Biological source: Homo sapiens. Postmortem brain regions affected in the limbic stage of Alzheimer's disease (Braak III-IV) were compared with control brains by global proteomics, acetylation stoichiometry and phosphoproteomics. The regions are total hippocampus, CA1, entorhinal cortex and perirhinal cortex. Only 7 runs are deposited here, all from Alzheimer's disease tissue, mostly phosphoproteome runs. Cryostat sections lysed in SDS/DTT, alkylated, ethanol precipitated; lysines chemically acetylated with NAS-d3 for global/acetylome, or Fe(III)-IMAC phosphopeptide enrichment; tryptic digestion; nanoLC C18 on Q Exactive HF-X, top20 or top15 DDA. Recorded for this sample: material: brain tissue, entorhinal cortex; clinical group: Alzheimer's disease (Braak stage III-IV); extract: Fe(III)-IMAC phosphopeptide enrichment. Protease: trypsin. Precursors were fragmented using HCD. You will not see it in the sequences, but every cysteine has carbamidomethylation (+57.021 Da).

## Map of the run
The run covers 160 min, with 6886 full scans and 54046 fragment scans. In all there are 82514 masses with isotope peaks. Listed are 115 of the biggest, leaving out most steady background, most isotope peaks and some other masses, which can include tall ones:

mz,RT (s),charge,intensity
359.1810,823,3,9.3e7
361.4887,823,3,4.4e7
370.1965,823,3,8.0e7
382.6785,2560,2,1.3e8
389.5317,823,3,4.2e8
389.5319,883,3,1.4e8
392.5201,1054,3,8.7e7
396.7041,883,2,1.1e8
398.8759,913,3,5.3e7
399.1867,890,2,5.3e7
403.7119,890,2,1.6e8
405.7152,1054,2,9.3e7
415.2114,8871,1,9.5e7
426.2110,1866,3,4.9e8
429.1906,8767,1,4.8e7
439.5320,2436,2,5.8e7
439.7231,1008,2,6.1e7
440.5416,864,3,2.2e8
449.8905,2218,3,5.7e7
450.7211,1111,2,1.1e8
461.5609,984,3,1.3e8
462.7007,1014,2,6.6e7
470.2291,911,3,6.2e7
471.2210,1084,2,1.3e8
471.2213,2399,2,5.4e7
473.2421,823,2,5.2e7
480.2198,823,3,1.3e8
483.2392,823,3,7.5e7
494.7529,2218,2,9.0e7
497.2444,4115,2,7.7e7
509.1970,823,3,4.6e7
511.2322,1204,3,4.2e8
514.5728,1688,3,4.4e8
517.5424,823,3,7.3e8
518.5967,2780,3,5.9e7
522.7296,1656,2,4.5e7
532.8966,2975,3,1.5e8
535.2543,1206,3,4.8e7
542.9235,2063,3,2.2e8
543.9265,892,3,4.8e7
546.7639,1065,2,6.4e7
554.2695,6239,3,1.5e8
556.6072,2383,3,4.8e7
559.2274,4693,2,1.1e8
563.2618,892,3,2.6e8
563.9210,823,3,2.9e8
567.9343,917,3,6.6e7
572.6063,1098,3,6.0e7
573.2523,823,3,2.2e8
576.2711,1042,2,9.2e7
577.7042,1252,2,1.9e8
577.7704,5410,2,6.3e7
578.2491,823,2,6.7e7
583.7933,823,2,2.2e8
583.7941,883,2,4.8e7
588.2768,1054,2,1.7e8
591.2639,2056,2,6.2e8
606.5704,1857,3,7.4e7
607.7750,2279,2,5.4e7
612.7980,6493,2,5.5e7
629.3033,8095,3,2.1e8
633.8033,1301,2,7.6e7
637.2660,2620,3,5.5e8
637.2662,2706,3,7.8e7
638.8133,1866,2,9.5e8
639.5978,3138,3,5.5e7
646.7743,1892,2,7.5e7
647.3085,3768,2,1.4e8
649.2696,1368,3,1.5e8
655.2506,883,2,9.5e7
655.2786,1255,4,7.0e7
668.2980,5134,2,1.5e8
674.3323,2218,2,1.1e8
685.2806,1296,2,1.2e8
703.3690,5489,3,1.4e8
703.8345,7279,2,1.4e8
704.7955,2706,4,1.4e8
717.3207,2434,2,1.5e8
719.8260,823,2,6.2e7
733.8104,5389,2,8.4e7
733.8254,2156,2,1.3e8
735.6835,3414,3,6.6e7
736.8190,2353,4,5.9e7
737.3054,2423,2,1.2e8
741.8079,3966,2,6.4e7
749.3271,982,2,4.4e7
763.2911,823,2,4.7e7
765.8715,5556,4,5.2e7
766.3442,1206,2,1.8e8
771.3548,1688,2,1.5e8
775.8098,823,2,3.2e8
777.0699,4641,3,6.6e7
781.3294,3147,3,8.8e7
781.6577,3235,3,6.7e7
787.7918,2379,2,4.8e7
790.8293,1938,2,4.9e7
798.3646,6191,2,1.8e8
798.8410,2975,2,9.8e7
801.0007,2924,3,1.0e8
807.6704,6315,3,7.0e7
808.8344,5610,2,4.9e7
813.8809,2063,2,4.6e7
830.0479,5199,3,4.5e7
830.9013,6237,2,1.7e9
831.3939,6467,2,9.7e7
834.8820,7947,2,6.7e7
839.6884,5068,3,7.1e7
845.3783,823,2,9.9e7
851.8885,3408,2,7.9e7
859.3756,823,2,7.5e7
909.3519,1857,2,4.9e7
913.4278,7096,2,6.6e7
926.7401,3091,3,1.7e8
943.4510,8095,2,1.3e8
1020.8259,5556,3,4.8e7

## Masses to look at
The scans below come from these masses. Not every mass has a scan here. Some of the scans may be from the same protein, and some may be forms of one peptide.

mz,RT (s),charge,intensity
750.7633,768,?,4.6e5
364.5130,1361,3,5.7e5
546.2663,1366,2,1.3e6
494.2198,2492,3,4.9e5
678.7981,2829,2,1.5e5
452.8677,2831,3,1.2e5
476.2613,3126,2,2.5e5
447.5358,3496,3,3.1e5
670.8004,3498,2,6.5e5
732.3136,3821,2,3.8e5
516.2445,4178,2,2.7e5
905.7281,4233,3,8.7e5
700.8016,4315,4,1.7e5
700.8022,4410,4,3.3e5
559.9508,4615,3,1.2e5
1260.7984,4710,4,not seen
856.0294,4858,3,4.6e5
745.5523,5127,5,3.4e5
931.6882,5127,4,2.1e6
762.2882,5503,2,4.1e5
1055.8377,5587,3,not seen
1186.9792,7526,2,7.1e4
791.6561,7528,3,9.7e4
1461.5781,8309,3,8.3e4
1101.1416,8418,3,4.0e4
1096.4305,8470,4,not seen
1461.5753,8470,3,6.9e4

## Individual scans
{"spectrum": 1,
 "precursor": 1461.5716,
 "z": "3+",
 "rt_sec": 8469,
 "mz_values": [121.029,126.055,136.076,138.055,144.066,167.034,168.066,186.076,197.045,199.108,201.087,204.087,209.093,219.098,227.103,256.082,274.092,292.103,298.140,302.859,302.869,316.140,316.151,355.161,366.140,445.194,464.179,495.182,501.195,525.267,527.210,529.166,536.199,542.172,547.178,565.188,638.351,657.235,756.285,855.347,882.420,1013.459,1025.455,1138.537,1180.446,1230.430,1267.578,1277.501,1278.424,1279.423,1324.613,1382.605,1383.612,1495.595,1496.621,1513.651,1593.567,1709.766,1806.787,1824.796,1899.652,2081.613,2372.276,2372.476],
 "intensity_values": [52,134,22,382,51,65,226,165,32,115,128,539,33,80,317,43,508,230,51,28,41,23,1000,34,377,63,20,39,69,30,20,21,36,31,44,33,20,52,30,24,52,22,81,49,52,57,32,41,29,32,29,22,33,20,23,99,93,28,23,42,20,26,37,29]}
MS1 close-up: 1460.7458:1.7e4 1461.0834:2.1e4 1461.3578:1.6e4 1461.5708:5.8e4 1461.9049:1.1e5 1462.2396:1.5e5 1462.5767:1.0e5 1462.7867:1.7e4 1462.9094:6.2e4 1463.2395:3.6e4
Potential peptides:
- NEEGAPQEGILEDMPVDPDNEAYEM[Oxidation]PS[Phospho]EEGYQDYEPEA [80%]
- something unlisted [20%]
From: Alpha-synuclein (SNCA, P37840), if the peptide is right
Assigned peaks:
mz,ion
219.098,y2
316.151,y3
445.194,y4
1593.567,y13
501.195,b5
855.347,b8
1025.455,b10
1138.537,b11
1267.578,b12
1382.605,b13
1513.651,b14
1709.766,b16
1824.796,b17
201.087,y2-H2O
298.140,y3-H2O
1495.595,y13-H3PO4
1496.621,b14-NH3
1806.787,b17-H2O
355.161,internal PQE
464.179,internal GYQD
525.267,internal PQEGI
527.210,internal PDNEA
536.199,internal QDYE
638.351,internal PQEGIL
136.076,immonium Y
1383.612,b13 M+1

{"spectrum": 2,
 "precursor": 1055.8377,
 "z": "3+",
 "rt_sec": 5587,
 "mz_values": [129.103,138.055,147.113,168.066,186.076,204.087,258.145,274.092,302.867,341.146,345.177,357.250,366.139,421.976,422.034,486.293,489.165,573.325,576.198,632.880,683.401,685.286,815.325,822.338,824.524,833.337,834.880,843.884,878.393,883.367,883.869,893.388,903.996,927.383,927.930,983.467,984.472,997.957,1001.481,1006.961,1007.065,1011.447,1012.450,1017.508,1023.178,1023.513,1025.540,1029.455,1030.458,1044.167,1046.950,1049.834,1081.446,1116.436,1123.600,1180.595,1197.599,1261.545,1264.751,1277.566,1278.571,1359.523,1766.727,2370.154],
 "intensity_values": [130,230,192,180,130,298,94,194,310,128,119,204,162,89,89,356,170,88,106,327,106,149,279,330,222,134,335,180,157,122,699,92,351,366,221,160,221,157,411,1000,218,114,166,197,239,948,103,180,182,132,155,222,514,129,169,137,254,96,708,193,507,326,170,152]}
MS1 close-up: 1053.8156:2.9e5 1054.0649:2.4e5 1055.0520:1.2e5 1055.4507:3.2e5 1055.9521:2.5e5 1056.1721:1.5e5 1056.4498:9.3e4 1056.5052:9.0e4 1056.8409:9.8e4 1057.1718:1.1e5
Potential peptides:
- VTNHEDGS[Phospho]PVNEPNETTPLTEPEKLPLK [70%]
- VT[Phospho]NHEDGSPVNEPNETTPLTEPEKLPLK [15%]
From: Neural cell adhesion molecule 2 (NCAM2, O15394)
Assigned peaks for the first candidate:
mz,ion
147.113,y1
357.250,y3
824.524,y7
1264.751,y11
632.880,y11^2
683.401,y12^2
903.996,y16^2
1025.540,y18^2
1123.600,y20^2
1116.436,b10
1359.523,b12
129.103,y1-H2O
822.338,b8-H3PO4
1261.545,b12-H3PO4
1023.178,precursor-H3PO4^3
1049.834,precursor-H2O^3
341.146,internal NEP

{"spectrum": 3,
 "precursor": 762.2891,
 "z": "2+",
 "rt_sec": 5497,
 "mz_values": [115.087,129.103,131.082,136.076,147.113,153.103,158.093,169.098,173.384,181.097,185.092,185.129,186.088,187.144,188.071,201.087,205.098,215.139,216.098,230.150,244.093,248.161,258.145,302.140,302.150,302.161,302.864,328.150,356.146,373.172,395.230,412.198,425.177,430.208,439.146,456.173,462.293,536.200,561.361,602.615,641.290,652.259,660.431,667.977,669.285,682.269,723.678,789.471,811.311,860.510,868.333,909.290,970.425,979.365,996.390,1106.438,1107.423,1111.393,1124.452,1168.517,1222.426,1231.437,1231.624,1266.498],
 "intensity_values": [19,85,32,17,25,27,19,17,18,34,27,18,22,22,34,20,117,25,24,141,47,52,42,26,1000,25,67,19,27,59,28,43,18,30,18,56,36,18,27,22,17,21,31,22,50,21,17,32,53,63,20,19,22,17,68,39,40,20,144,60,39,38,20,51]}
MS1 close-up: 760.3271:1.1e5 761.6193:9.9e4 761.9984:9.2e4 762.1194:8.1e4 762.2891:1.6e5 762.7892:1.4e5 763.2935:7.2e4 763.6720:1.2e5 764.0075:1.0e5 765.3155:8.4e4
Potential peptides:
- NEET[Phospho]PEEGQQPW [99%]
From: Ganglioside-induced differentiation-associated protein 1 (GDAP1, Q8TB36)
Assigned peaks:
mz,ion
205.098,y1
302.150,y2
430.208,y3
970.425,y8
244.093,b2
909.290,b7
1222.426,b10
412.198,y3-H2O
456.173,b4-H3PO4
682.269,b6-H3PO4
811.311,b7-H3PO4
868.333,b8-H3PO4
996.390,b9-H3PO4
1124.452,b10-H3PO4
216.098,a2
158.093,internal GQ-CO
186.088,internal GQ
356.146,internal PEE
669.285,internal PEEGQQ

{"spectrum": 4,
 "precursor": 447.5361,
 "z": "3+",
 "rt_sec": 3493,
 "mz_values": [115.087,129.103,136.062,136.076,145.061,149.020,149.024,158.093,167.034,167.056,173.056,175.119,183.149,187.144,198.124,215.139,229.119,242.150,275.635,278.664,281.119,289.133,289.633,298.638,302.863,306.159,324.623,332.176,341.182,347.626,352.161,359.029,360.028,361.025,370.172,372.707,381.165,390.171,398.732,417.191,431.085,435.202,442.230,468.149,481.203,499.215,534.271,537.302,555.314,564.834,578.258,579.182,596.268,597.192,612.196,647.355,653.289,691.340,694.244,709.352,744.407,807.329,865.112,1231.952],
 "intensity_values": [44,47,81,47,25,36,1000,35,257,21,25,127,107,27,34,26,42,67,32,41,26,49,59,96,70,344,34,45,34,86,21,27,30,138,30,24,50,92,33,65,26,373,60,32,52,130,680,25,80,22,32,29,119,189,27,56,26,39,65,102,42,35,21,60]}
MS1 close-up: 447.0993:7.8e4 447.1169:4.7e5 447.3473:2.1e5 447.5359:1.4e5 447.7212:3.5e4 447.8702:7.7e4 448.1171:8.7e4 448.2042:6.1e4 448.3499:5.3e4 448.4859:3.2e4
Potential peptides:
- DGS[Phospho]KEPIVEMR [99%]
From: Neural cell adhesion molecule 2 (NCAM2, O15394)
Assigned peaks:
mz,ion
175.119,y1
306.159,y2
435.202,y3
534.271,y4
647.355,y5
744.407,y6
372.707,y6^2
173.056,b2
468.149,b4
597.192,b5
694.244,b6
347.626,b6^2
807.329,b7
158.093,y1-NH3
289.133,y2-NH3
417.191,y3-H2O
370.172,b4-H3PO4
499.215,b5-H3PO4
579.182,b5-H2O
596.268,b6-H3PO4
298.638,b6-H3PO4^2
709.352,b7-H3PO4
145.061,a2
229.119,internal VE

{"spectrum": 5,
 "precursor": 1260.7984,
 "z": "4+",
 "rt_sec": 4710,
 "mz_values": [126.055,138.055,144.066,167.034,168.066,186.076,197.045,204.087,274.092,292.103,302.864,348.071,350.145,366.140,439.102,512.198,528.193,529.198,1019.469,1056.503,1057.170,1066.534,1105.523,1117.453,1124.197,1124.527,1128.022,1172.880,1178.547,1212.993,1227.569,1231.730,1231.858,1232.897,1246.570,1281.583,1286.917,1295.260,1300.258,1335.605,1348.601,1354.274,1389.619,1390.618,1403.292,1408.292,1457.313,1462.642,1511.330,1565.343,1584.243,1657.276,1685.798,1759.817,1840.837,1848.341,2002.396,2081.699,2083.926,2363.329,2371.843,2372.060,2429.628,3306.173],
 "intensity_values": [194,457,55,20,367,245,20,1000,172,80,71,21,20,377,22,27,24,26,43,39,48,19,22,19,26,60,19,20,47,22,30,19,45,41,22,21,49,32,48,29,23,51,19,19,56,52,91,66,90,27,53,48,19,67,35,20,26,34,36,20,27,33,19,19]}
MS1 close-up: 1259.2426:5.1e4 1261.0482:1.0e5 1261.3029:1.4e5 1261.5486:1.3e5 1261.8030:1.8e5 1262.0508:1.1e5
Potential peptides: unassigned

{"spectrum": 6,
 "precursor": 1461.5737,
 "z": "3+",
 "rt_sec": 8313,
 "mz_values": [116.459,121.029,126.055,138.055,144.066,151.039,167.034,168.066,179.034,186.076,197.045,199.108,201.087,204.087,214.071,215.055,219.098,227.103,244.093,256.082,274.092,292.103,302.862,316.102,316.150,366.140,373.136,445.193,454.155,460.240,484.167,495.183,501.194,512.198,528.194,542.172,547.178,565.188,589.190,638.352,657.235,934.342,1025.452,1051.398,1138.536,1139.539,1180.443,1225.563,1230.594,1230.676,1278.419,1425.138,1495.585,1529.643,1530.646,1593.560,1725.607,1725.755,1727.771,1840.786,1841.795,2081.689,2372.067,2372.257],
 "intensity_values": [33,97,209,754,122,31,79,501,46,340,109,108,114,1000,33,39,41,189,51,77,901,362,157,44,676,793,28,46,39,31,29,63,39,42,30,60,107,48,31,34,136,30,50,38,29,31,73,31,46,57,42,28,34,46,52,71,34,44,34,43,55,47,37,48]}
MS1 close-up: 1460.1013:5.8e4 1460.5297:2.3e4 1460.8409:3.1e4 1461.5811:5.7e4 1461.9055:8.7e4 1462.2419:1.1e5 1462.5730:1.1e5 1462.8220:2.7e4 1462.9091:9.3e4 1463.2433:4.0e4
Potential peptides:
- NEEGAPQEGILEDM[Oxidation]PVDPDNEAYEMPS[Phospho]EEGYQDYEPEA [85%]
- something unlisted [15%]
From: Alpha-synuclein (SNCA, P37840)
Assigned peaks:
mz,ion
219.098,y2
316.150,y3
445.193,y4
1593.560,y13
244.093,b2
373.136,b3
501.194,b5
1025.452,b10
1138.536,b11
1529.643,b14
1725.755,b16
1840.786,b17
201.087,y2-H2O
1495.585,y13-H3PO4
484.167,b5-NH3
1139.539,b11 M+1
1530.646,b14 M+1
1841.795,b17 M+1

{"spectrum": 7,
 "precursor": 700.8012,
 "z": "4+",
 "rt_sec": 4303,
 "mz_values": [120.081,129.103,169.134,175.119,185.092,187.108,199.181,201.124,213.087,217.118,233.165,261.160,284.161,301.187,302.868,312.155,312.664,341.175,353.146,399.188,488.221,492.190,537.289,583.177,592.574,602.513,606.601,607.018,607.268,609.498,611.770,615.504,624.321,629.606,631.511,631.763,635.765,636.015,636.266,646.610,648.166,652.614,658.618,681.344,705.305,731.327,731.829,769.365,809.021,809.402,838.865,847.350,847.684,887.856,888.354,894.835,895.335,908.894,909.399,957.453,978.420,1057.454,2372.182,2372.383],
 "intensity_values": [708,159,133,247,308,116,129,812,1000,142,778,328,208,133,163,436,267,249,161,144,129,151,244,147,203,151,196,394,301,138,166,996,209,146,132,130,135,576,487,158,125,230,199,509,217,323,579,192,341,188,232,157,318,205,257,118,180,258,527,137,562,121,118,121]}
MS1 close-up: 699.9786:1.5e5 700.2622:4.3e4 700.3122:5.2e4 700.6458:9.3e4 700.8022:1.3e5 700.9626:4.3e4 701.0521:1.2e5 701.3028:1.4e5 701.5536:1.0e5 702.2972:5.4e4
Potential peptides:
- FLPDVSASS[Phospho]PEEPHSDSEGAGSGARPH [50%]
- FLPDVS[Phospho]ASSPEEPHSDSEGAGSGARPH [25%]
- FLPDVSAS[Phospho]SPEEPHSDSEGAGSGARPH [15%]
From: Reticulophagy regulator 2 (RETREG2, Q8NC44)
Assigned peaks for the first candidate:
mz,ion
537.289,y5
624.321,y6
312.664,y6^2
681.344,y7
341.175,y7^2
809.402,y9
731.327,y15^2
908.894,y18^2
847.350,y25^3
635.765,y25^4
261.160,b2
888.354,b16^2
233.165,a2
312.155,internal PDV
399.188,internal PDVS
120.081,immonium F
847.684,y25^3 M+1
909.399,y18^2 M+1

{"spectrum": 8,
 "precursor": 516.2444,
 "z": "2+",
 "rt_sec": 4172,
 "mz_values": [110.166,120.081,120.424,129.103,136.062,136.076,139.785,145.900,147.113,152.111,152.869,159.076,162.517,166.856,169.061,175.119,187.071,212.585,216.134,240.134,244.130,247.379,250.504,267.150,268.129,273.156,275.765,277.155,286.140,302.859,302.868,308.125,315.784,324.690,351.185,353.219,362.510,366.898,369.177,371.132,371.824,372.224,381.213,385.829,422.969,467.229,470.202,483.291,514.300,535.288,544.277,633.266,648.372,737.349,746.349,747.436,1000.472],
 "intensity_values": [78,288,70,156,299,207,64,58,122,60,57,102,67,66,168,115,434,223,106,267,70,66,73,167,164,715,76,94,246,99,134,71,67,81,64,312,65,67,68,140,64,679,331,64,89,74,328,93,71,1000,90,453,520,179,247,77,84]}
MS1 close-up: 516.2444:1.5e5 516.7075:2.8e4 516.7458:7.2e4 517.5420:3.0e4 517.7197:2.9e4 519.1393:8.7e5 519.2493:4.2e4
Potential peptides:
- EGVLYVGS[Phospho]K [99%]
From: Alpha-synuclein (SNCA, P37840) (or a close relative)
Assigned peaks:
mz,ion
147.113,y1
371.132,y3
470.202,y4
633.266,y5
746.349,y6
187.071,b2
286.140,b3
129.103,y1-H2O
216.134,y2-H3PO4
273.156,y3-H3PO4
372.224,y4-H3PO4
535.288,y5-H3PO4
648.372,y6-H3PO4
324.690,y6-H3PO4^2
747.436,y7-H3PO4
169.061,b2-H2O
268.129,b3-H2O
381.213,b4-H2O
544.277,b5-H2O
159.076,a2
277.155,internal LY
136.076,immonium Y

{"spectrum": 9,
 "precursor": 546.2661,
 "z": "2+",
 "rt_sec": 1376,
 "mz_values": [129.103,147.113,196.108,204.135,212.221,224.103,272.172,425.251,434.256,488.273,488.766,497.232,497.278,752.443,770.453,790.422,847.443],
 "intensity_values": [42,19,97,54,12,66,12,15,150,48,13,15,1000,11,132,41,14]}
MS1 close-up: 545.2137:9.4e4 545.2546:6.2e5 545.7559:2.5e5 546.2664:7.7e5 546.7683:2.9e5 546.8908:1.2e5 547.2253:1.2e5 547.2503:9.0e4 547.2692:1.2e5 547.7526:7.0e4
Potential peptides:
- GS[Phospho]PPLRAEGK [90%]
From: Ganglioside-induced differentiation-associated protein 1 (GDAP1, Q8TB36)
Assigned peaks:
mz,ion
147.113,y1
204.135,y2
770.453,y7
434.256,y8^2
129.103,y1-H2O
752.443,y7-H2O
425.251,y8-H2O^2
224.103,b3-H3PO4
790.422,b8-H3PO4
847.443,b9-H3PO4
497.278,precursor-H3PO4^2

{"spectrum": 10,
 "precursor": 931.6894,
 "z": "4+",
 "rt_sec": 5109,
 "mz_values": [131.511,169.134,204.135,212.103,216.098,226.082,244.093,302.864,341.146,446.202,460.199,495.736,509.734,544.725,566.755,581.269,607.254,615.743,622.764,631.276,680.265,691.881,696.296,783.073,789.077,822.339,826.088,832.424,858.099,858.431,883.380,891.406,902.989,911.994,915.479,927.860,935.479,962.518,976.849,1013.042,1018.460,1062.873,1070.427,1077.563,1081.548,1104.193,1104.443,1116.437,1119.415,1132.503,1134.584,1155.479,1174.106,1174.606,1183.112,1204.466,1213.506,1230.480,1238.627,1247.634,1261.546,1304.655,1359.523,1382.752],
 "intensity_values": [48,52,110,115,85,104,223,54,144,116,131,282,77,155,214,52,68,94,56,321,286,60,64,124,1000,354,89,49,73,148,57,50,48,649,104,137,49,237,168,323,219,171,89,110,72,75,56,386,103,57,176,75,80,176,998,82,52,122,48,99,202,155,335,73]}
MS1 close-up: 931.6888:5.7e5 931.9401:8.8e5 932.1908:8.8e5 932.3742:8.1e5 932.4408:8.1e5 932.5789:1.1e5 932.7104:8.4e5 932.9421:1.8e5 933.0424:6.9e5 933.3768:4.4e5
Potential peptides:
- VTNHEDGS[Phospho]PVNEPNETTPLTEPEKLPLKEEDGK [90%]
From: Neural cell adhesion molecule 2 (NCAM2, O15394)
Assigned peaks:
mz,ion
204.135,y2
915.479,y8
1382.752,y12
691.881,y12^2
911.994,y16^2
962.518,y17^2
1013.042,y18^2
1077.563,y19^2
1134.584,y20^2
1183.112,y21^2
789.077,y21^3
1247.634,y22^2
1304.655,y23^2
935.479,y25^3
581.269,b5
696.296,b6
1116.437,b10
1230.480,b11
615.743,b11^2
1359.523,b12
680.265,b12^2
902.989,y16-H2O^2
1174.106,y21-H2O^2
1174.606,y21-NH3^2
1238.627,y22-H2O^2
822.339,b8-H3PO4
460.199,b9-H3PO4^2
1018.460,b10-H3PO4
509.734,b10-H3PO4^2
1132.503,b11-H3PO4
566.755,b11-H3PO4^2
1261.546,b12-H3PO4
631.276,b12-H3PO4^2
212.103,internal PN
216.098,internal TN
226.082,internal NE-H2O
244.093,internal NE
341.146,internal NEP

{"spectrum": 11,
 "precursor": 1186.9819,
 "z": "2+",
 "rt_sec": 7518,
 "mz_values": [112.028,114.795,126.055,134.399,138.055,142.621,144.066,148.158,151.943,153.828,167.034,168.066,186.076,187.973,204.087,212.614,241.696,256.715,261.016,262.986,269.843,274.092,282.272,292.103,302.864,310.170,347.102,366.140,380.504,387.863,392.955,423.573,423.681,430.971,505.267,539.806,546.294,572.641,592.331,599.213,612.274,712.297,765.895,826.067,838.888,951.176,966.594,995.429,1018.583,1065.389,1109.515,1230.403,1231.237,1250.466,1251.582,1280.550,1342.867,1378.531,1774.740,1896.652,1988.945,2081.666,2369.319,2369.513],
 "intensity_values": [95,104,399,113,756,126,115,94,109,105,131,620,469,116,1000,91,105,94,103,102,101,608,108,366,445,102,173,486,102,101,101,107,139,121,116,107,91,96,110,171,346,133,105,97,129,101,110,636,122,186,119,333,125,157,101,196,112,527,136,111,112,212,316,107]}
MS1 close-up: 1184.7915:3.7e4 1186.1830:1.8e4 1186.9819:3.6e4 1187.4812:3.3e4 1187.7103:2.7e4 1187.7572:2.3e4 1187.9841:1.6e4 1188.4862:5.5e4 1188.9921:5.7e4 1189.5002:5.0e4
Potential peptides:
- RNEET[Phospho]PEEGQQPWLCGESF [90%]
From: Ganglioside-induced differentiation-associated protein 1 (GDAP1, Q8TB36)
Assigned peaks:
mz,ion
599.213,y5
712.297,y6
995.429,y8
1065.389,b8
1250.466,b10
1378.531,b11
1774.740,b14
612.274,b5-H3PO4
1280.550,b11-H3PO4
838.888,b14-H3PO4^2

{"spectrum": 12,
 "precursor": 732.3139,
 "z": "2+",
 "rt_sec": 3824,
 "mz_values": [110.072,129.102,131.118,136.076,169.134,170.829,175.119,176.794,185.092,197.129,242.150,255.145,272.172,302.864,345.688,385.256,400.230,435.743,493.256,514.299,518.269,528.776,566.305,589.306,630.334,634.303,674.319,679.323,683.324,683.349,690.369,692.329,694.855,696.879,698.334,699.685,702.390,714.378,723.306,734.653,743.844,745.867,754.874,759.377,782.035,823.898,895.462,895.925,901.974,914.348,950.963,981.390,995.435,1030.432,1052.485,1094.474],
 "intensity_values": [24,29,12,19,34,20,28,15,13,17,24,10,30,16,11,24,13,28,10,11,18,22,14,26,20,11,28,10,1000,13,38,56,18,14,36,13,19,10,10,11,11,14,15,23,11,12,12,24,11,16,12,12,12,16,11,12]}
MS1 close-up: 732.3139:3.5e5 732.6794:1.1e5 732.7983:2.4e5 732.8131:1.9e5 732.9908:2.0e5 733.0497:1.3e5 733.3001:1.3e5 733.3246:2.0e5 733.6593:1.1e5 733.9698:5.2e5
Potential peptides:
- [Gln->pyro-Glu]-QES[Phospho]ADRAEELPR [99%]
From: Spectrin beta chain, non-erythrocytic 4 (SPTBN4, Q9H254)
Assigned peaks:
mz,ion
175.119,y1
272.172,y2
385.256,y3
514.299,y4
714.378,y6
435.743,y7^2
493.256,y8^2
528.776,y9^2
255.145,y2-NH3
981.390,b9-H3PO4
1094.474,b10-H3PO4
683.324,precursor-H3PO4^2
723.306,precursor-H2O^2

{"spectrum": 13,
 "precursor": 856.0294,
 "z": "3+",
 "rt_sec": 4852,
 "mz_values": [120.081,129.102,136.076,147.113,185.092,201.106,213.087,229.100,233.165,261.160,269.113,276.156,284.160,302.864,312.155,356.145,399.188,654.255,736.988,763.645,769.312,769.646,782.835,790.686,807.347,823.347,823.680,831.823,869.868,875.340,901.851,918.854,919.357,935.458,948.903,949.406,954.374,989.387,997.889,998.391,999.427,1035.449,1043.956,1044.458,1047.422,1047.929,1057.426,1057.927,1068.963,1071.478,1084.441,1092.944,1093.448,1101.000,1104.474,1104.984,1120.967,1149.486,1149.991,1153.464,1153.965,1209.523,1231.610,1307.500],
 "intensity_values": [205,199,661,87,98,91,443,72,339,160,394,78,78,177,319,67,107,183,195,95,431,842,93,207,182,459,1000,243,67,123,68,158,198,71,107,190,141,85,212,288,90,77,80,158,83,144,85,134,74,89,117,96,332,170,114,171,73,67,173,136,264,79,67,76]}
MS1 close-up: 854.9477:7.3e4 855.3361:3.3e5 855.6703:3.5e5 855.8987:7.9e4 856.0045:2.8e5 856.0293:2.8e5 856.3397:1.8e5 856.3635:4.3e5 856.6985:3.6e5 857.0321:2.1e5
Potential peptides:
- FLPDVSASSPEEPHSDS[Phospho]EGAGSGAR [45%]
- FLPDVSASSPEEPHS[Phospho]DSEGAGSGAR [35%]
- FLPDVSASSPEEPHSDSEGAGS[Phospho]GAR [10%]
From: Reticulophagy regulator 2 (RETREG2, Q8NC44)
Assigned peaks for the first candidate:
mz,ion
1307.500,y13
654.255,y13^2
831.823,y16^2
875.340,y17^2
918.854,y18^2
954.374,y19^2
997.889,y20^2
1047.422,y21^2
1153.464,y23^2
769.312,y23^3
261.160,b2
1209.523,y13-H3PO4
782.835,y16-H3PO4^2
869.868,y18-H3PO4^2
948.903,y20-H3PO4^2
1104.474,y23-H3PO4^2
233.165,a2
312.155,internal PDV
356.145,internal PEE
399.188,internal PDVS
120.081,immonium F
769.646,y23^3 M+1
919.357,y18^2 M+1
949.406,y20-H3PO4^2 M+1
998.391,y20^2 M+1
1047.929,y21^2 M+1
1104.984,y23-H3PO4^2 M+1
1153.965,y23^2 M+1

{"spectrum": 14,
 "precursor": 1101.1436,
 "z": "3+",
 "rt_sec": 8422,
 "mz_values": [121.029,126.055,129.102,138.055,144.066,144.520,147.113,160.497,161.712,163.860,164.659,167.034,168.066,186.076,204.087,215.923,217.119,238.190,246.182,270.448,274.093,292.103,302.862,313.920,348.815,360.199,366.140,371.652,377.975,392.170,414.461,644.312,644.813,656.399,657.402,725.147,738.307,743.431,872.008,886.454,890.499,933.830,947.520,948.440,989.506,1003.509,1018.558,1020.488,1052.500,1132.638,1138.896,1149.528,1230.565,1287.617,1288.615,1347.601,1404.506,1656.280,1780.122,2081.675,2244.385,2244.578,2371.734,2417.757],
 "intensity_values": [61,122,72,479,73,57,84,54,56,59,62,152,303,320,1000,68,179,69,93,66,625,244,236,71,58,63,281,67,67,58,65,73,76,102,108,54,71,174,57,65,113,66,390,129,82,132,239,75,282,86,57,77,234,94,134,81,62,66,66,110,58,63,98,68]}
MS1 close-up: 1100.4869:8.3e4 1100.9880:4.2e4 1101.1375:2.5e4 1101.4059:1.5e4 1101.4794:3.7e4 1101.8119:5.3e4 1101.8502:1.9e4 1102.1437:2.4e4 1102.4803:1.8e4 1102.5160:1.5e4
Potential peptides:
- NAPPGGDEPLAETES[Phospho]ES[Phospho]EAELAGFSPVVDVK [45%]
- NAPPGGDEPLAET[Phospho]ESES[Phospho]EAELAGFSPVVDVK [25%]
- NAPPGGDEPLAET[Phospho]ES[Phospho]ESEAELAGFSPVVDVK [20%]
From: Reticulophagy regulator 2 (RETREG2, Q8NC44)
Assigned peaks for the first candidate:
mz,ion
147.113,y1
246.182,y2
656.399,y6
743.431,y7
890.499,y8
947.520,y9
1018.558,y10
738.307,b8
948.440,b10
129.102,y1-H2O

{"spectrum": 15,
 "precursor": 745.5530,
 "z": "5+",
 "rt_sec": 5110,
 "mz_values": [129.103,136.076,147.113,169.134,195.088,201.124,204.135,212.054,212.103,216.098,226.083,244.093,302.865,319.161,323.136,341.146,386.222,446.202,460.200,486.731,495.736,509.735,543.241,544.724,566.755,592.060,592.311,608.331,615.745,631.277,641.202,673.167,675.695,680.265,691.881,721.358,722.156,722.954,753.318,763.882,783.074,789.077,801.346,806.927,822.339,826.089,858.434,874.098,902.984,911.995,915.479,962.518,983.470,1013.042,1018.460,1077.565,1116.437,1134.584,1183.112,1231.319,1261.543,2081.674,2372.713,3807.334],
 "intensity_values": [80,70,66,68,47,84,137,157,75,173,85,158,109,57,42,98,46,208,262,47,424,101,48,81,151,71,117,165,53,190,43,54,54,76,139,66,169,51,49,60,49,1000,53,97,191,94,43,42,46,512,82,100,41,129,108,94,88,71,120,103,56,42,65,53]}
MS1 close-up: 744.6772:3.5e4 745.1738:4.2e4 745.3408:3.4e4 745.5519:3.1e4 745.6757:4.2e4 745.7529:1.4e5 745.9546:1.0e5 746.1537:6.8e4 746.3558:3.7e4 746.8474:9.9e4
The same neutral mass as scan 10, in a different charge state and at about the same time. Shared peaks include scan 10's y12^2, y16^2, y17^2, y18^2, y19^2, y20^2, y21^2 and y21^3.
Potential peptides:
- VTNHEDGS[Phospho]PVNEPNETTPLTEPEKLPLKEEDGK [99%]
From: Neural cell adhesion molecule 2 (NCAM2, O15394)
Assigned peaks:
mz,ion
147.113,y1
204.135,y2
319.161,y3
915.479,y8
386.222,y10^3
691.881,y12^2
806.927,y14^2
911.995,y16^2
608.331,y16^3
962.518,y17^2
1013.042,y18^2
675.695,y18^3
1077.565,y19^2
1134.584,y20^2
1183.112,y21^2
789.077,y21^3
201.124,b2
753.318,b7
1116.437,b10
615.745,b11^2
680.265,b12^2
129.103,y1-H2O
902.984,y16-H2O^2
822.339,b8-H3PO4
460.200,b9-H3PO4^2
1018.460,b10-H3PO4
509.735,b10-H3PO4^2
566.755,b11-H3PO4^2
1261.543,b12-H3PO4
631.277,b12-H3PO4^2
801.346,b15-H3PO4^2
212.103,internal PN
216.098,internal TN
226.083,internal NE-H2O
244.093,internal NE
323.136,internal NEP-H2O
341.146,internal NEP
543.241,internal PNETT

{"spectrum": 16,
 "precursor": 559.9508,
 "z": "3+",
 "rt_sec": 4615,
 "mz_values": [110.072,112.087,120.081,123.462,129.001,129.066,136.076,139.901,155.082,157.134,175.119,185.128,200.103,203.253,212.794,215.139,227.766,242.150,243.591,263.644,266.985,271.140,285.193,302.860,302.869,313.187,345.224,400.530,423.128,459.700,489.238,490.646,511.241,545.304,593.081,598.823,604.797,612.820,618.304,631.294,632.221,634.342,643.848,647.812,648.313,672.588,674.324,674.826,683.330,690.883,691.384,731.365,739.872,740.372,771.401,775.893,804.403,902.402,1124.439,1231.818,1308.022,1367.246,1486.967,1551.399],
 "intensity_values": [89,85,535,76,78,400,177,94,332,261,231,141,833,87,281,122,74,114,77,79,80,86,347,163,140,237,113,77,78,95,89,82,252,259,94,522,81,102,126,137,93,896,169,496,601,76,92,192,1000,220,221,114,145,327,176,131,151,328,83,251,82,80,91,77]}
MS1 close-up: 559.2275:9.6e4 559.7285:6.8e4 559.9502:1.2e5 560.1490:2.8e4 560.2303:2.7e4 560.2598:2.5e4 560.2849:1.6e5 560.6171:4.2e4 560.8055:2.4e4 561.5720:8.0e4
Potential peptides:
- AGALASLRS[Phospho]PEAEAVR [95%]
From: Spectrin beta chain, non-erythrocytic 4 (SPTBN4, Q9H254)
Assigned peaks:
mz,ion
175.119,y1
345.224,y3
545.304,y5
771.401,y7
647.812,y11^2
683.330,y12^2
739.872,y13^2
129.066,b2
200.103,b3
313.187,b4
598.823,y11-H3PO4^2
634.342,y12-H3PO4^2
674.324,y12-H2O^2
690.883,y13-H3PO4^2
731.365,y13-NH3^2
285.193,a4
157.134,internal AL-CO
185.128,internal AL
242.150,internal GAL
112.087,immonium R-NH3
648.313,y11^2 M+1
691.384,y13-H3PO4^2 M+1

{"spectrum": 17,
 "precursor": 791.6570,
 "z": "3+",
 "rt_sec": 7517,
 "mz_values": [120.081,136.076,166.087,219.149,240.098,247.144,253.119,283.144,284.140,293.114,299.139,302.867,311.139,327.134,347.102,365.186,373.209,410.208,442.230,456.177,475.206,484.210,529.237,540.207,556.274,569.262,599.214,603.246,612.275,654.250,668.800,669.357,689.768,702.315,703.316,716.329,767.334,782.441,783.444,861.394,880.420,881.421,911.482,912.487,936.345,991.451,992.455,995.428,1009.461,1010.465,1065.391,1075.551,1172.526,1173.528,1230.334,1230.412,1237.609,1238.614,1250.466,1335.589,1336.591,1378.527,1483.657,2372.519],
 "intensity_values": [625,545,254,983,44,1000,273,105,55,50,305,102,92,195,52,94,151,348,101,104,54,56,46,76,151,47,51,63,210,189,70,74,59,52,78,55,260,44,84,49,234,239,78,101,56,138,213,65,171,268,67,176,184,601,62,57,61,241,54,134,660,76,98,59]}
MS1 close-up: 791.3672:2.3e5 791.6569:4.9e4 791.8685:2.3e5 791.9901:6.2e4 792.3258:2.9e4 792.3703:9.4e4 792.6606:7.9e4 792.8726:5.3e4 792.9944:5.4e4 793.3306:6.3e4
The same neutral mass as scan 11, in a different charge state and at about the same time. Recurring here: that scan's b8, b10, b11, y5 and y8.
Potential peptides:
- RNEET[Phospho]PEEGQQPWLCGESF [98%]
From: Ganglioside-induced differentiation-associated protein 1 (GDAP1, Q8TB36)
Assigned peaks:
mz,ion
166.087,y1
253.119,y2
599.214,y5
995.428,y8
529.237,b4
936.345,b7
1065.391,b8
1250.466,b10
1378.527,b11
689.768,b11^2
612.275,b5-H3PO4
484.210,b8-H3PO4^2
120.081,immonium F

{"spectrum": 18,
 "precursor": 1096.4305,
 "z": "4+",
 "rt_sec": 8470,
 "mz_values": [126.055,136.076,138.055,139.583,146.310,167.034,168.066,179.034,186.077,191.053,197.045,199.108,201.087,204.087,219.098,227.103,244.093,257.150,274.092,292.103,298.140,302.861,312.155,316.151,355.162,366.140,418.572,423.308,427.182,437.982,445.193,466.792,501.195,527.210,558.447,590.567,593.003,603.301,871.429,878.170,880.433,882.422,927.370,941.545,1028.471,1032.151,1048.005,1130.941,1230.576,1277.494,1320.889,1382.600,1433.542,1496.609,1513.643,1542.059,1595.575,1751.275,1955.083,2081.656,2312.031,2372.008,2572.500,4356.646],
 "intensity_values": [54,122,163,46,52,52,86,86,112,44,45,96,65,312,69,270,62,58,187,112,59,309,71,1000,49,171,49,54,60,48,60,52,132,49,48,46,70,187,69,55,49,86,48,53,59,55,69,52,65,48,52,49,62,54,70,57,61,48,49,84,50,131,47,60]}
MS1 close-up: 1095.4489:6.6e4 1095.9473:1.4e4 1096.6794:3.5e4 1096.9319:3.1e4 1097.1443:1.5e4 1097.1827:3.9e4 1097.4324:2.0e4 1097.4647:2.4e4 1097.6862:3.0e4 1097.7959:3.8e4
Potential peptides:
- NEEGAPQEGILEDMPVDPDNEAYEM[Oxidation]PS[Phospho]EEGYQDYEPEA [40%]
- NEEGAPQEGILEDMPVDPDNEAYEM[Oxidation]PSEEGY[Phospho]QDYEPEA [10%]
- NEEGAPQEGILEDMPVDPDNEAYEM[Oxidation]PSEEGYQDY[Phospho]EPEA [5%]
- NEEGAPQEGILEDMPVDPDNEAY[Phospho]EM[Oxidation]PSEEGYQDYEPEA [5%]
- something unlisted [40%]
From: Alpha-synuclein (SNCA, P37840), if the peptide is right
Assigned peaks for the first candidate:
mz,ion
219.098,y2
316.151,y3
445.193,y4
244.093,b2
501.195,b5
1382.600,b13
1513.643,b14
201.087,y2-H2O
298.140,y3-H2O
427.182,y4-H2O
1496.609,b14-NH3
312.155,internal PVD
355.162,internal PQE
527.210,internal PDNEA
136.076,immonium Y

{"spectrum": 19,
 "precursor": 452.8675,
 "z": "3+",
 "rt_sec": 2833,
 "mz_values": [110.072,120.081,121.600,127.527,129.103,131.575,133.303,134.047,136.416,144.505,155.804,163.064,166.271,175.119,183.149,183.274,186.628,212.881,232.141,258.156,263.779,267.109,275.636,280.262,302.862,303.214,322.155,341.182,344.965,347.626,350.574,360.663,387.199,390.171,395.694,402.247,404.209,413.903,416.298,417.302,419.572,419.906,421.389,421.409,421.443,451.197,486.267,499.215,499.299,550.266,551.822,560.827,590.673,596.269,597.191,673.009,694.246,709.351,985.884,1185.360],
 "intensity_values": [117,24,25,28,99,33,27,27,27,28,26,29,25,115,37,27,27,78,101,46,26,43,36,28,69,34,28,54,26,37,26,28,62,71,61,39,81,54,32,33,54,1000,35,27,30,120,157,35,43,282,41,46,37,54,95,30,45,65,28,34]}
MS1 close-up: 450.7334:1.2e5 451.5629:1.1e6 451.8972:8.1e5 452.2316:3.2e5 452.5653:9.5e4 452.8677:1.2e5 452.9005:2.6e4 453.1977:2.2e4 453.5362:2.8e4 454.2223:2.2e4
Against scan 4, the neutral mass is about 15.99 Da heavier. Shared peaks include that scan's b5, b6, b6^2 and y1. Moved by the same mass: scan 4's y2 to 322.155, y3 to 451.197, y4 to 550.266.
Potential peptides:
- DGS[Phospho]KEPIVEM[Oxidation]R [99%]
From: Neural cell adhesion molecule 2 (NCAM2, O15394)
Assigned peaks:
mz,ion
175.119,y1
322.155,y2
451.197,y3
550.266,y4
275.636,y4^2
597.191,b5
694.246,b6
347.626,b6^2
258.156,y2-CH4SO
387.199,y3-CH4SO
486.267,y4-CH4SO
499.215,b5-H3PO4
596.269,b6-H3PO4
709.351,b7-H3PO4

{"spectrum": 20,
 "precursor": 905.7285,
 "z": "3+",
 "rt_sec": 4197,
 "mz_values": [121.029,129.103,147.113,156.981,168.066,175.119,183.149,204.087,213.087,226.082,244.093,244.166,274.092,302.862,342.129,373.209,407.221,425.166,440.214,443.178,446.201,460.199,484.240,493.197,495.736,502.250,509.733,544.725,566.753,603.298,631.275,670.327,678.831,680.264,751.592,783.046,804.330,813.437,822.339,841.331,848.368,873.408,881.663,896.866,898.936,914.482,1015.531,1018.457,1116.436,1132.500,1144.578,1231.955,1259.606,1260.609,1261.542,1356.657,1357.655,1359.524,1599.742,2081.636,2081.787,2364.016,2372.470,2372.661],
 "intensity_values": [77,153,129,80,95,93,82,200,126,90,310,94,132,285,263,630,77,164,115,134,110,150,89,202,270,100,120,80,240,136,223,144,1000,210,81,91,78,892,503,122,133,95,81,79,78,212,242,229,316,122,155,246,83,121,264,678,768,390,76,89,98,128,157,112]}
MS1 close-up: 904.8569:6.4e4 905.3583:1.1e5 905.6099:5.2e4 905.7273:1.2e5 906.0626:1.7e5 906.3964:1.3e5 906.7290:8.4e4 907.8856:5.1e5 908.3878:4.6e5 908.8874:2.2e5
Compared with scan 10, the neutral mass is about 1008.56 Da lighter. The peaks in common include scan 10's b10, b12 and b12^2. Moved by the same mass, divided by the ion's charge: that scan's y21^2 to 678.831 (y12^2 here).
Potential peptides:
- VT[Phospho]NHEDGSPVNEPN[Deamidated]ETTPLTEPEK [90%]
From: Neural cell adhesion molecule 2 (NCAM2, O15394)
Assigned peaks:
mz,ion
147.113,y1
373.209,y3
502.250,y4
603.298,y5
813.437,y7
407.221,y7^2
914.482,y8
1015.531,y9
1144.578,y10
1259.606,y11
1356.657,y12
678.831,y12^2
1599.742,y14
1116.436,b10
1359.524,b12
680.264,b12^2
129.103,y1-H2O
484.240,y4-H2O
822.339,b8-H3PO4
460.199,b9-H3PO4^2
1018.457,b10-H3PO4
509.733,b10-H3PO4^2
1132.500,b11-H3PO4
566.753,b11-H3PO4^2
1261.542,b12-H3PO4
631.275,b12-H3PO4^2
213.087,internal PN[Deamidated]
226.082,internal NE-H2O
244.093,internal NE
342.129,internal EPN[Deamidated]
440.214,internal PVNE
443.178,internal PN[Deamidated]ET
1260.609,y11 M+1
1357.655,y12 M+1

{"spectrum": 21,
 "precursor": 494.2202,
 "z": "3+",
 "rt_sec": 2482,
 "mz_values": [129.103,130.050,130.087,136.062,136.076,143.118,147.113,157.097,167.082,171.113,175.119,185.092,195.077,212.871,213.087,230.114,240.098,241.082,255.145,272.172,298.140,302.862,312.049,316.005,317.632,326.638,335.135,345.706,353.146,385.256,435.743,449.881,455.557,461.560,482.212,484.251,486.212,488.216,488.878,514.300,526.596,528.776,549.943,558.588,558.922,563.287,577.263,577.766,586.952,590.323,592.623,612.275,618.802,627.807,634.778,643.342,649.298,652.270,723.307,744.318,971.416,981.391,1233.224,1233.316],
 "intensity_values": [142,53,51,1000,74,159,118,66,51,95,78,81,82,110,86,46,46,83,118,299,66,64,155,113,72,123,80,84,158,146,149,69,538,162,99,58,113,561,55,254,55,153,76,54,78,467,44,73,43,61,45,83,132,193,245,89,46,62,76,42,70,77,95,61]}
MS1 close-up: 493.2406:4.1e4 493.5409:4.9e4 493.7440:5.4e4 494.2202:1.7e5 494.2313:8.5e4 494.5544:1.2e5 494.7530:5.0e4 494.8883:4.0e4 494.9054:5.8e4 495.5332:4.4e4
Relative to scan 12, the neutral mass is about 17.03 Da heavier. The peaks in common include scan 12's y1, y2, y3, y4, y7^2 and y9^2.
Potential peptides:
- QES[Phospho]ADRAEELPR [99%]
From: Spectrin beta chain, non-erythrocytic 4 (SPTBN4, Q9H254)
Assigned peaks:
mz,ion
175.119,y1
272.172,y2
385.256,y3
514.300,y4
643.342,y5
435.743,y7^2
528.776,y9^2
612.275,y10^2
255.145,y2-NH3
484.251,y8-H2O^2
563.287,y10-H3PO4^2
627.807,y11-H3PO4^2
240.098,b2-H2O
241.082,b2-NH3
230.114,a2
461.560,precursor-H3PO4^3
488.216,precursor-H2O^3

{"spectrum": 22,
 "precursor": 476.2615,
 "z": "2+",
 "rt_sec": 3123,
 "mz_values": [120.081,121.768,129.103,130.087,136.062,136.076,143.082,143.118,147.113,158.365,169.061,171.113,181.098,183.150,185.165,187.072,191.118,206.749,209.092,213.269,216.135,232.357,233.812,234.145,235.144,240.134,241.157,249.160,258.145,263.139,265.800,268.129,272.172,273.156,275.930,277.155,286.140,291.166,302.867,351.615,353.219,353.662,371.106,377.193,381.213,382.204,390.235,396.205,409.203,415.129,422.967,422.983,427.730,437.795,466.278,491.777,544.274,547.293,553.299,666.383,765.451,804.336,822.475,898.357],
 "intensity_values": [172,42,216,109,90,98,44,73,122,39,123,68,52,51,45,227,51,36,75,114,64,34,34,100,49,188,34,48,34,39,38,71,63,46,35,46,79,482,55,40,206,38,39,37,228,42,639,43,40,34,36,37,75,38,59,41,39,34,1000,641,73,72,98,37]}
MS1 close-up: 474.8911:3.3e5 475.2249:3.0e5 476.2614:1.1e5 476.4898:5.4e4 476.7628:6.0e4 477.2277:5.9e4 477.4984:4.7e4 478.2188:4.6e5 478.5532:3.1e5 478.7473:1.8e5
Against scan 8, the neutral mass is about 79.97 Da lighter. The peaks in common include that scan's b2, b3 and y1. Shifted by that mass: scan 8's y3 to 291.166, y4 to 390.235, y5 to 553.299, y6 to 666.383.
Potential peptides:
- EGVLYVGSK [99%]
From: Alpha-synuclein (SNCA, P37840) (or a close relative)
Assigned peaks:
mz,ion
147.113,y1
234.145,y2
291.166,y3
390.235,y4
553.299,y5
277.155,y5^2
666.383,y6
765.451,y7
822.475,y8
187.072,b2
286.140,b3
129.103,y1-H2O
130.087,y1-NH3
216.135,y2-H2O
273.156,y3-H2O
169.061,b2-H2O
268.129,b3-H2O
381.213,b4-H2O
544.274,b5-H2O
258.145,a3
235.144,internal YV-CO
263.139,internal YV
136.076,immonium Y

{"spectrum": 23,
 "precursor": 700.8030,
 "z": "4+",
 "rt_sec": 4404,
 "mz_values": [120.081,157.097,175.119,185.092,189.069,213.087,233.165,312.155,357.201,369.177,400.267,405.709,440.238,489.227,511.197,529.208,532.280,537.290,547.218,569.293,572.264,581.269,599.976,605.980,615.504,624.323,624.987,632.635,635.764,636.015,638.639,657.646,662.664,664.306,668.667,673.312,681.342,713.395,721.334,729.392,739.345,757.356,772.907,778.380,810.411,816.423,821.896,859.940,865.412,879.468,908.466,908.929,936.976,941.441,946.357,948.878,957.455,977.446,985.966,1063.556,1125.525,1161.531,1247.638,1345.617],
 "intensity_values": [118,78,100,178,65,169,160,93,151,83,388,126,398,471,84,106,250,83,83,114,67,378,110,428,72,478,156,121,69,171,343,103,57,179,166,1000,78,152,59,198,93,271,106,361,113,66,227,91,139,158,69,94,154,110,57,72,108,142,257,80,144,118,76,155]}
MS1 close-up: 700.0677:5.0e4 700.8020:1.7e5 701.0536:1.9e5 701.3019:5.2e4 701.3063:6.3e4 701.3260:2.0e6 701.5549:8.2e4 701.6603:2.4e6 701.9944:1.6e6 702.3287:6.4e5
Potential peptides:
- FLPDVSASSPEEPHS[Phospho]DSEGAGSGARPH [15%]
- FLPDVSASSPEEPHSDS[Phospho]EGAGSGARPH [15%]
- FLPDVSASS[Phospho]PEEPHSDSEGAGSGARPH [10%]
- something unlisted [60%]
From: Reticulophagy regulator 2 (RETREG2, Q8NC44), if the peptide is right
Assigned peaks for the first candidate:
mz,ion
537.290,y5
624.323,y6
681.342,y7
948.878,y18^2
635.764,y25^4
664.306,y7-NH3
233.165,a2
120.081,immonium F
636.015,y25^4 M+1

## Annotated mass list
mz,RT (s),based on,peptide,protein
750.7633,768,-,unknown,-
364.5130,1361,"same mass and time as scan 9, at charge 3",GS[Phospho]PPLRAEGK,GDAP1
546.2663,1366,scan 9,GS[Phospho]PPLRAEGK,GDAP1
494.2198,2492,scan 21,QES[Phospho]ADRAEELPR,SPTBN4
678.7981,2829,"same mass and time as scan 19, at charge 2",DGS[Phospho]KEPIVEM[Oxidation]R,NCAM2
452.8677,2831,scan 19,DGS[Phospho]KEPIVEM[Oxidation]R,NCAM2
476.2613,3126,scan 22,EGVLYVGSK,SNCA (or a close relative)
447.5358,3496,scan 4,DGS[Phospho]KEPIVEMR,NCAM2
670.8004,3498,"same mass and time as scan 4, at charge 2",DGS[Phospho]KEPIVEMR,NCAM2
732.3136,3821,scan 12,[Gln->pyro-Glu]-QES[Phospho]ADRAEELPR,SPTBN4
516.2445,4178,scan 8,EGVLYVGS[Phospho]K,SNCA (or a close relative)
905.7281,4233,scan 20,VT[Phospho]NHEDGSPVNEPN[Deamidated]ETTPLTEPEK,NCAM2
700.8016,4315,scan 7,FLPDVSASS[Phospho]PEEPHSDSEGAGSGARPH (site uncertain),RETREG2
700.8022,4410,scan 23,FLPDVSASSPEEPHS[Phospho]DSEGAGSGARPH (only a guess),"RETREG2, if the peptide is right"
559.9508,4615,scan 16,AGALASLRS[Phospho]PEAEAVR,SPTBN4
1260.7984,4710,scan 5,unknown,-
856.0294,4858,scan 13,FLPDVSASSPEEPHSDS[Phospho]EGAGSGAR (site uncertain),RETREG2
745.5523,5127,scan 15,VTNHEDGS[Phospho]PVNEPNETTPLTEPEKLPLKEEDGK,NCAM2
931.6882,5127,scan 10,VTNHEDGS[Phospho]PVNEPNETTPLTEPEKLPLKEEDGK,NCAM2
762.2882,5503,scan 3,NEET[Phospho]PEEGQQPW,GDAP1
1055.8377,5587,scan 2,VTNHEDGS[Phospho]PVNEPNETTPLTEPEKLPLK (site uncertain),NCAM2
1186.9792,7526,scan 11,RNEET[Phospho]PEEGQQPWLCGESF,GDAP1
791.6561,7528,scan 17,RNEET[Phospho]PEEGQQPWLCGESF,GDAP1
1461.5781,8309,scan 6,NEEGAPQEGILEDM[Oxidation]PVDPDNEAYEMPS[Phospho]EEGYQDYEPEA,SNCA
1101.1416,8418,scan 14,NAPPGGDEPLAETES[Phospho]ES[Phospho]EAELAGFSPVVDVK (site uncertain),RETREG2
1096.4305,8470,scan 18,NEEGAPQEGILEDMPVDPDNEAYEM[Oxidation]PS[Phospho]EEGYQDYEPEA (only a guess),"SNCA, if the peptide is right"
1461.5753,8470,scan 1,NEEGAPQEGILEDMPVDPDNEAYEM[Oxidation]PS[Phospho]EEGYQDYEPEA (uncertain),"SNCA, if the peptide is right"

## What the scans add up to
- Scans 2, 4, 10, 15, 19 and 20: 4 peptides of Neural cell adhesion molecule 2 (NCAM2, O15394). These scans cover residues 763-773 and 779-811 of its 837 residues.
- Scans 3, 9, 11 and 17: 3 peptides of Ganglioside-induced differentiation-associated protein 1 (GDAP1, Q8TB36). These scans cover residues 10-19 and 226-244 of its 358 residues.
- Scans 6, 8 and 22: 2 peptides of Alpha-synuclein (SNCA, P37840). These scans cover residues 35-43 and 103-140 of its 140 residues. 1 of the peptides could also come from a close relative. Scans 1 and 18 may belong here too.
- Scans 7, 13 and 14: 3 peptides of Reticulophagy regulator 2 (RETREG2, Q8NC44). These scans cover residues 124-150 and 267-297 of its 543 residues. Scan 23 may belong here too.
- Scans 12, 16 and 21: 2 peptides of Spectrin beta chain, non-erythrocytic 4 (SPTBN4, Q9H254). These scans cover residues 1578-1593 and 2234-2245 of its 2564 residues.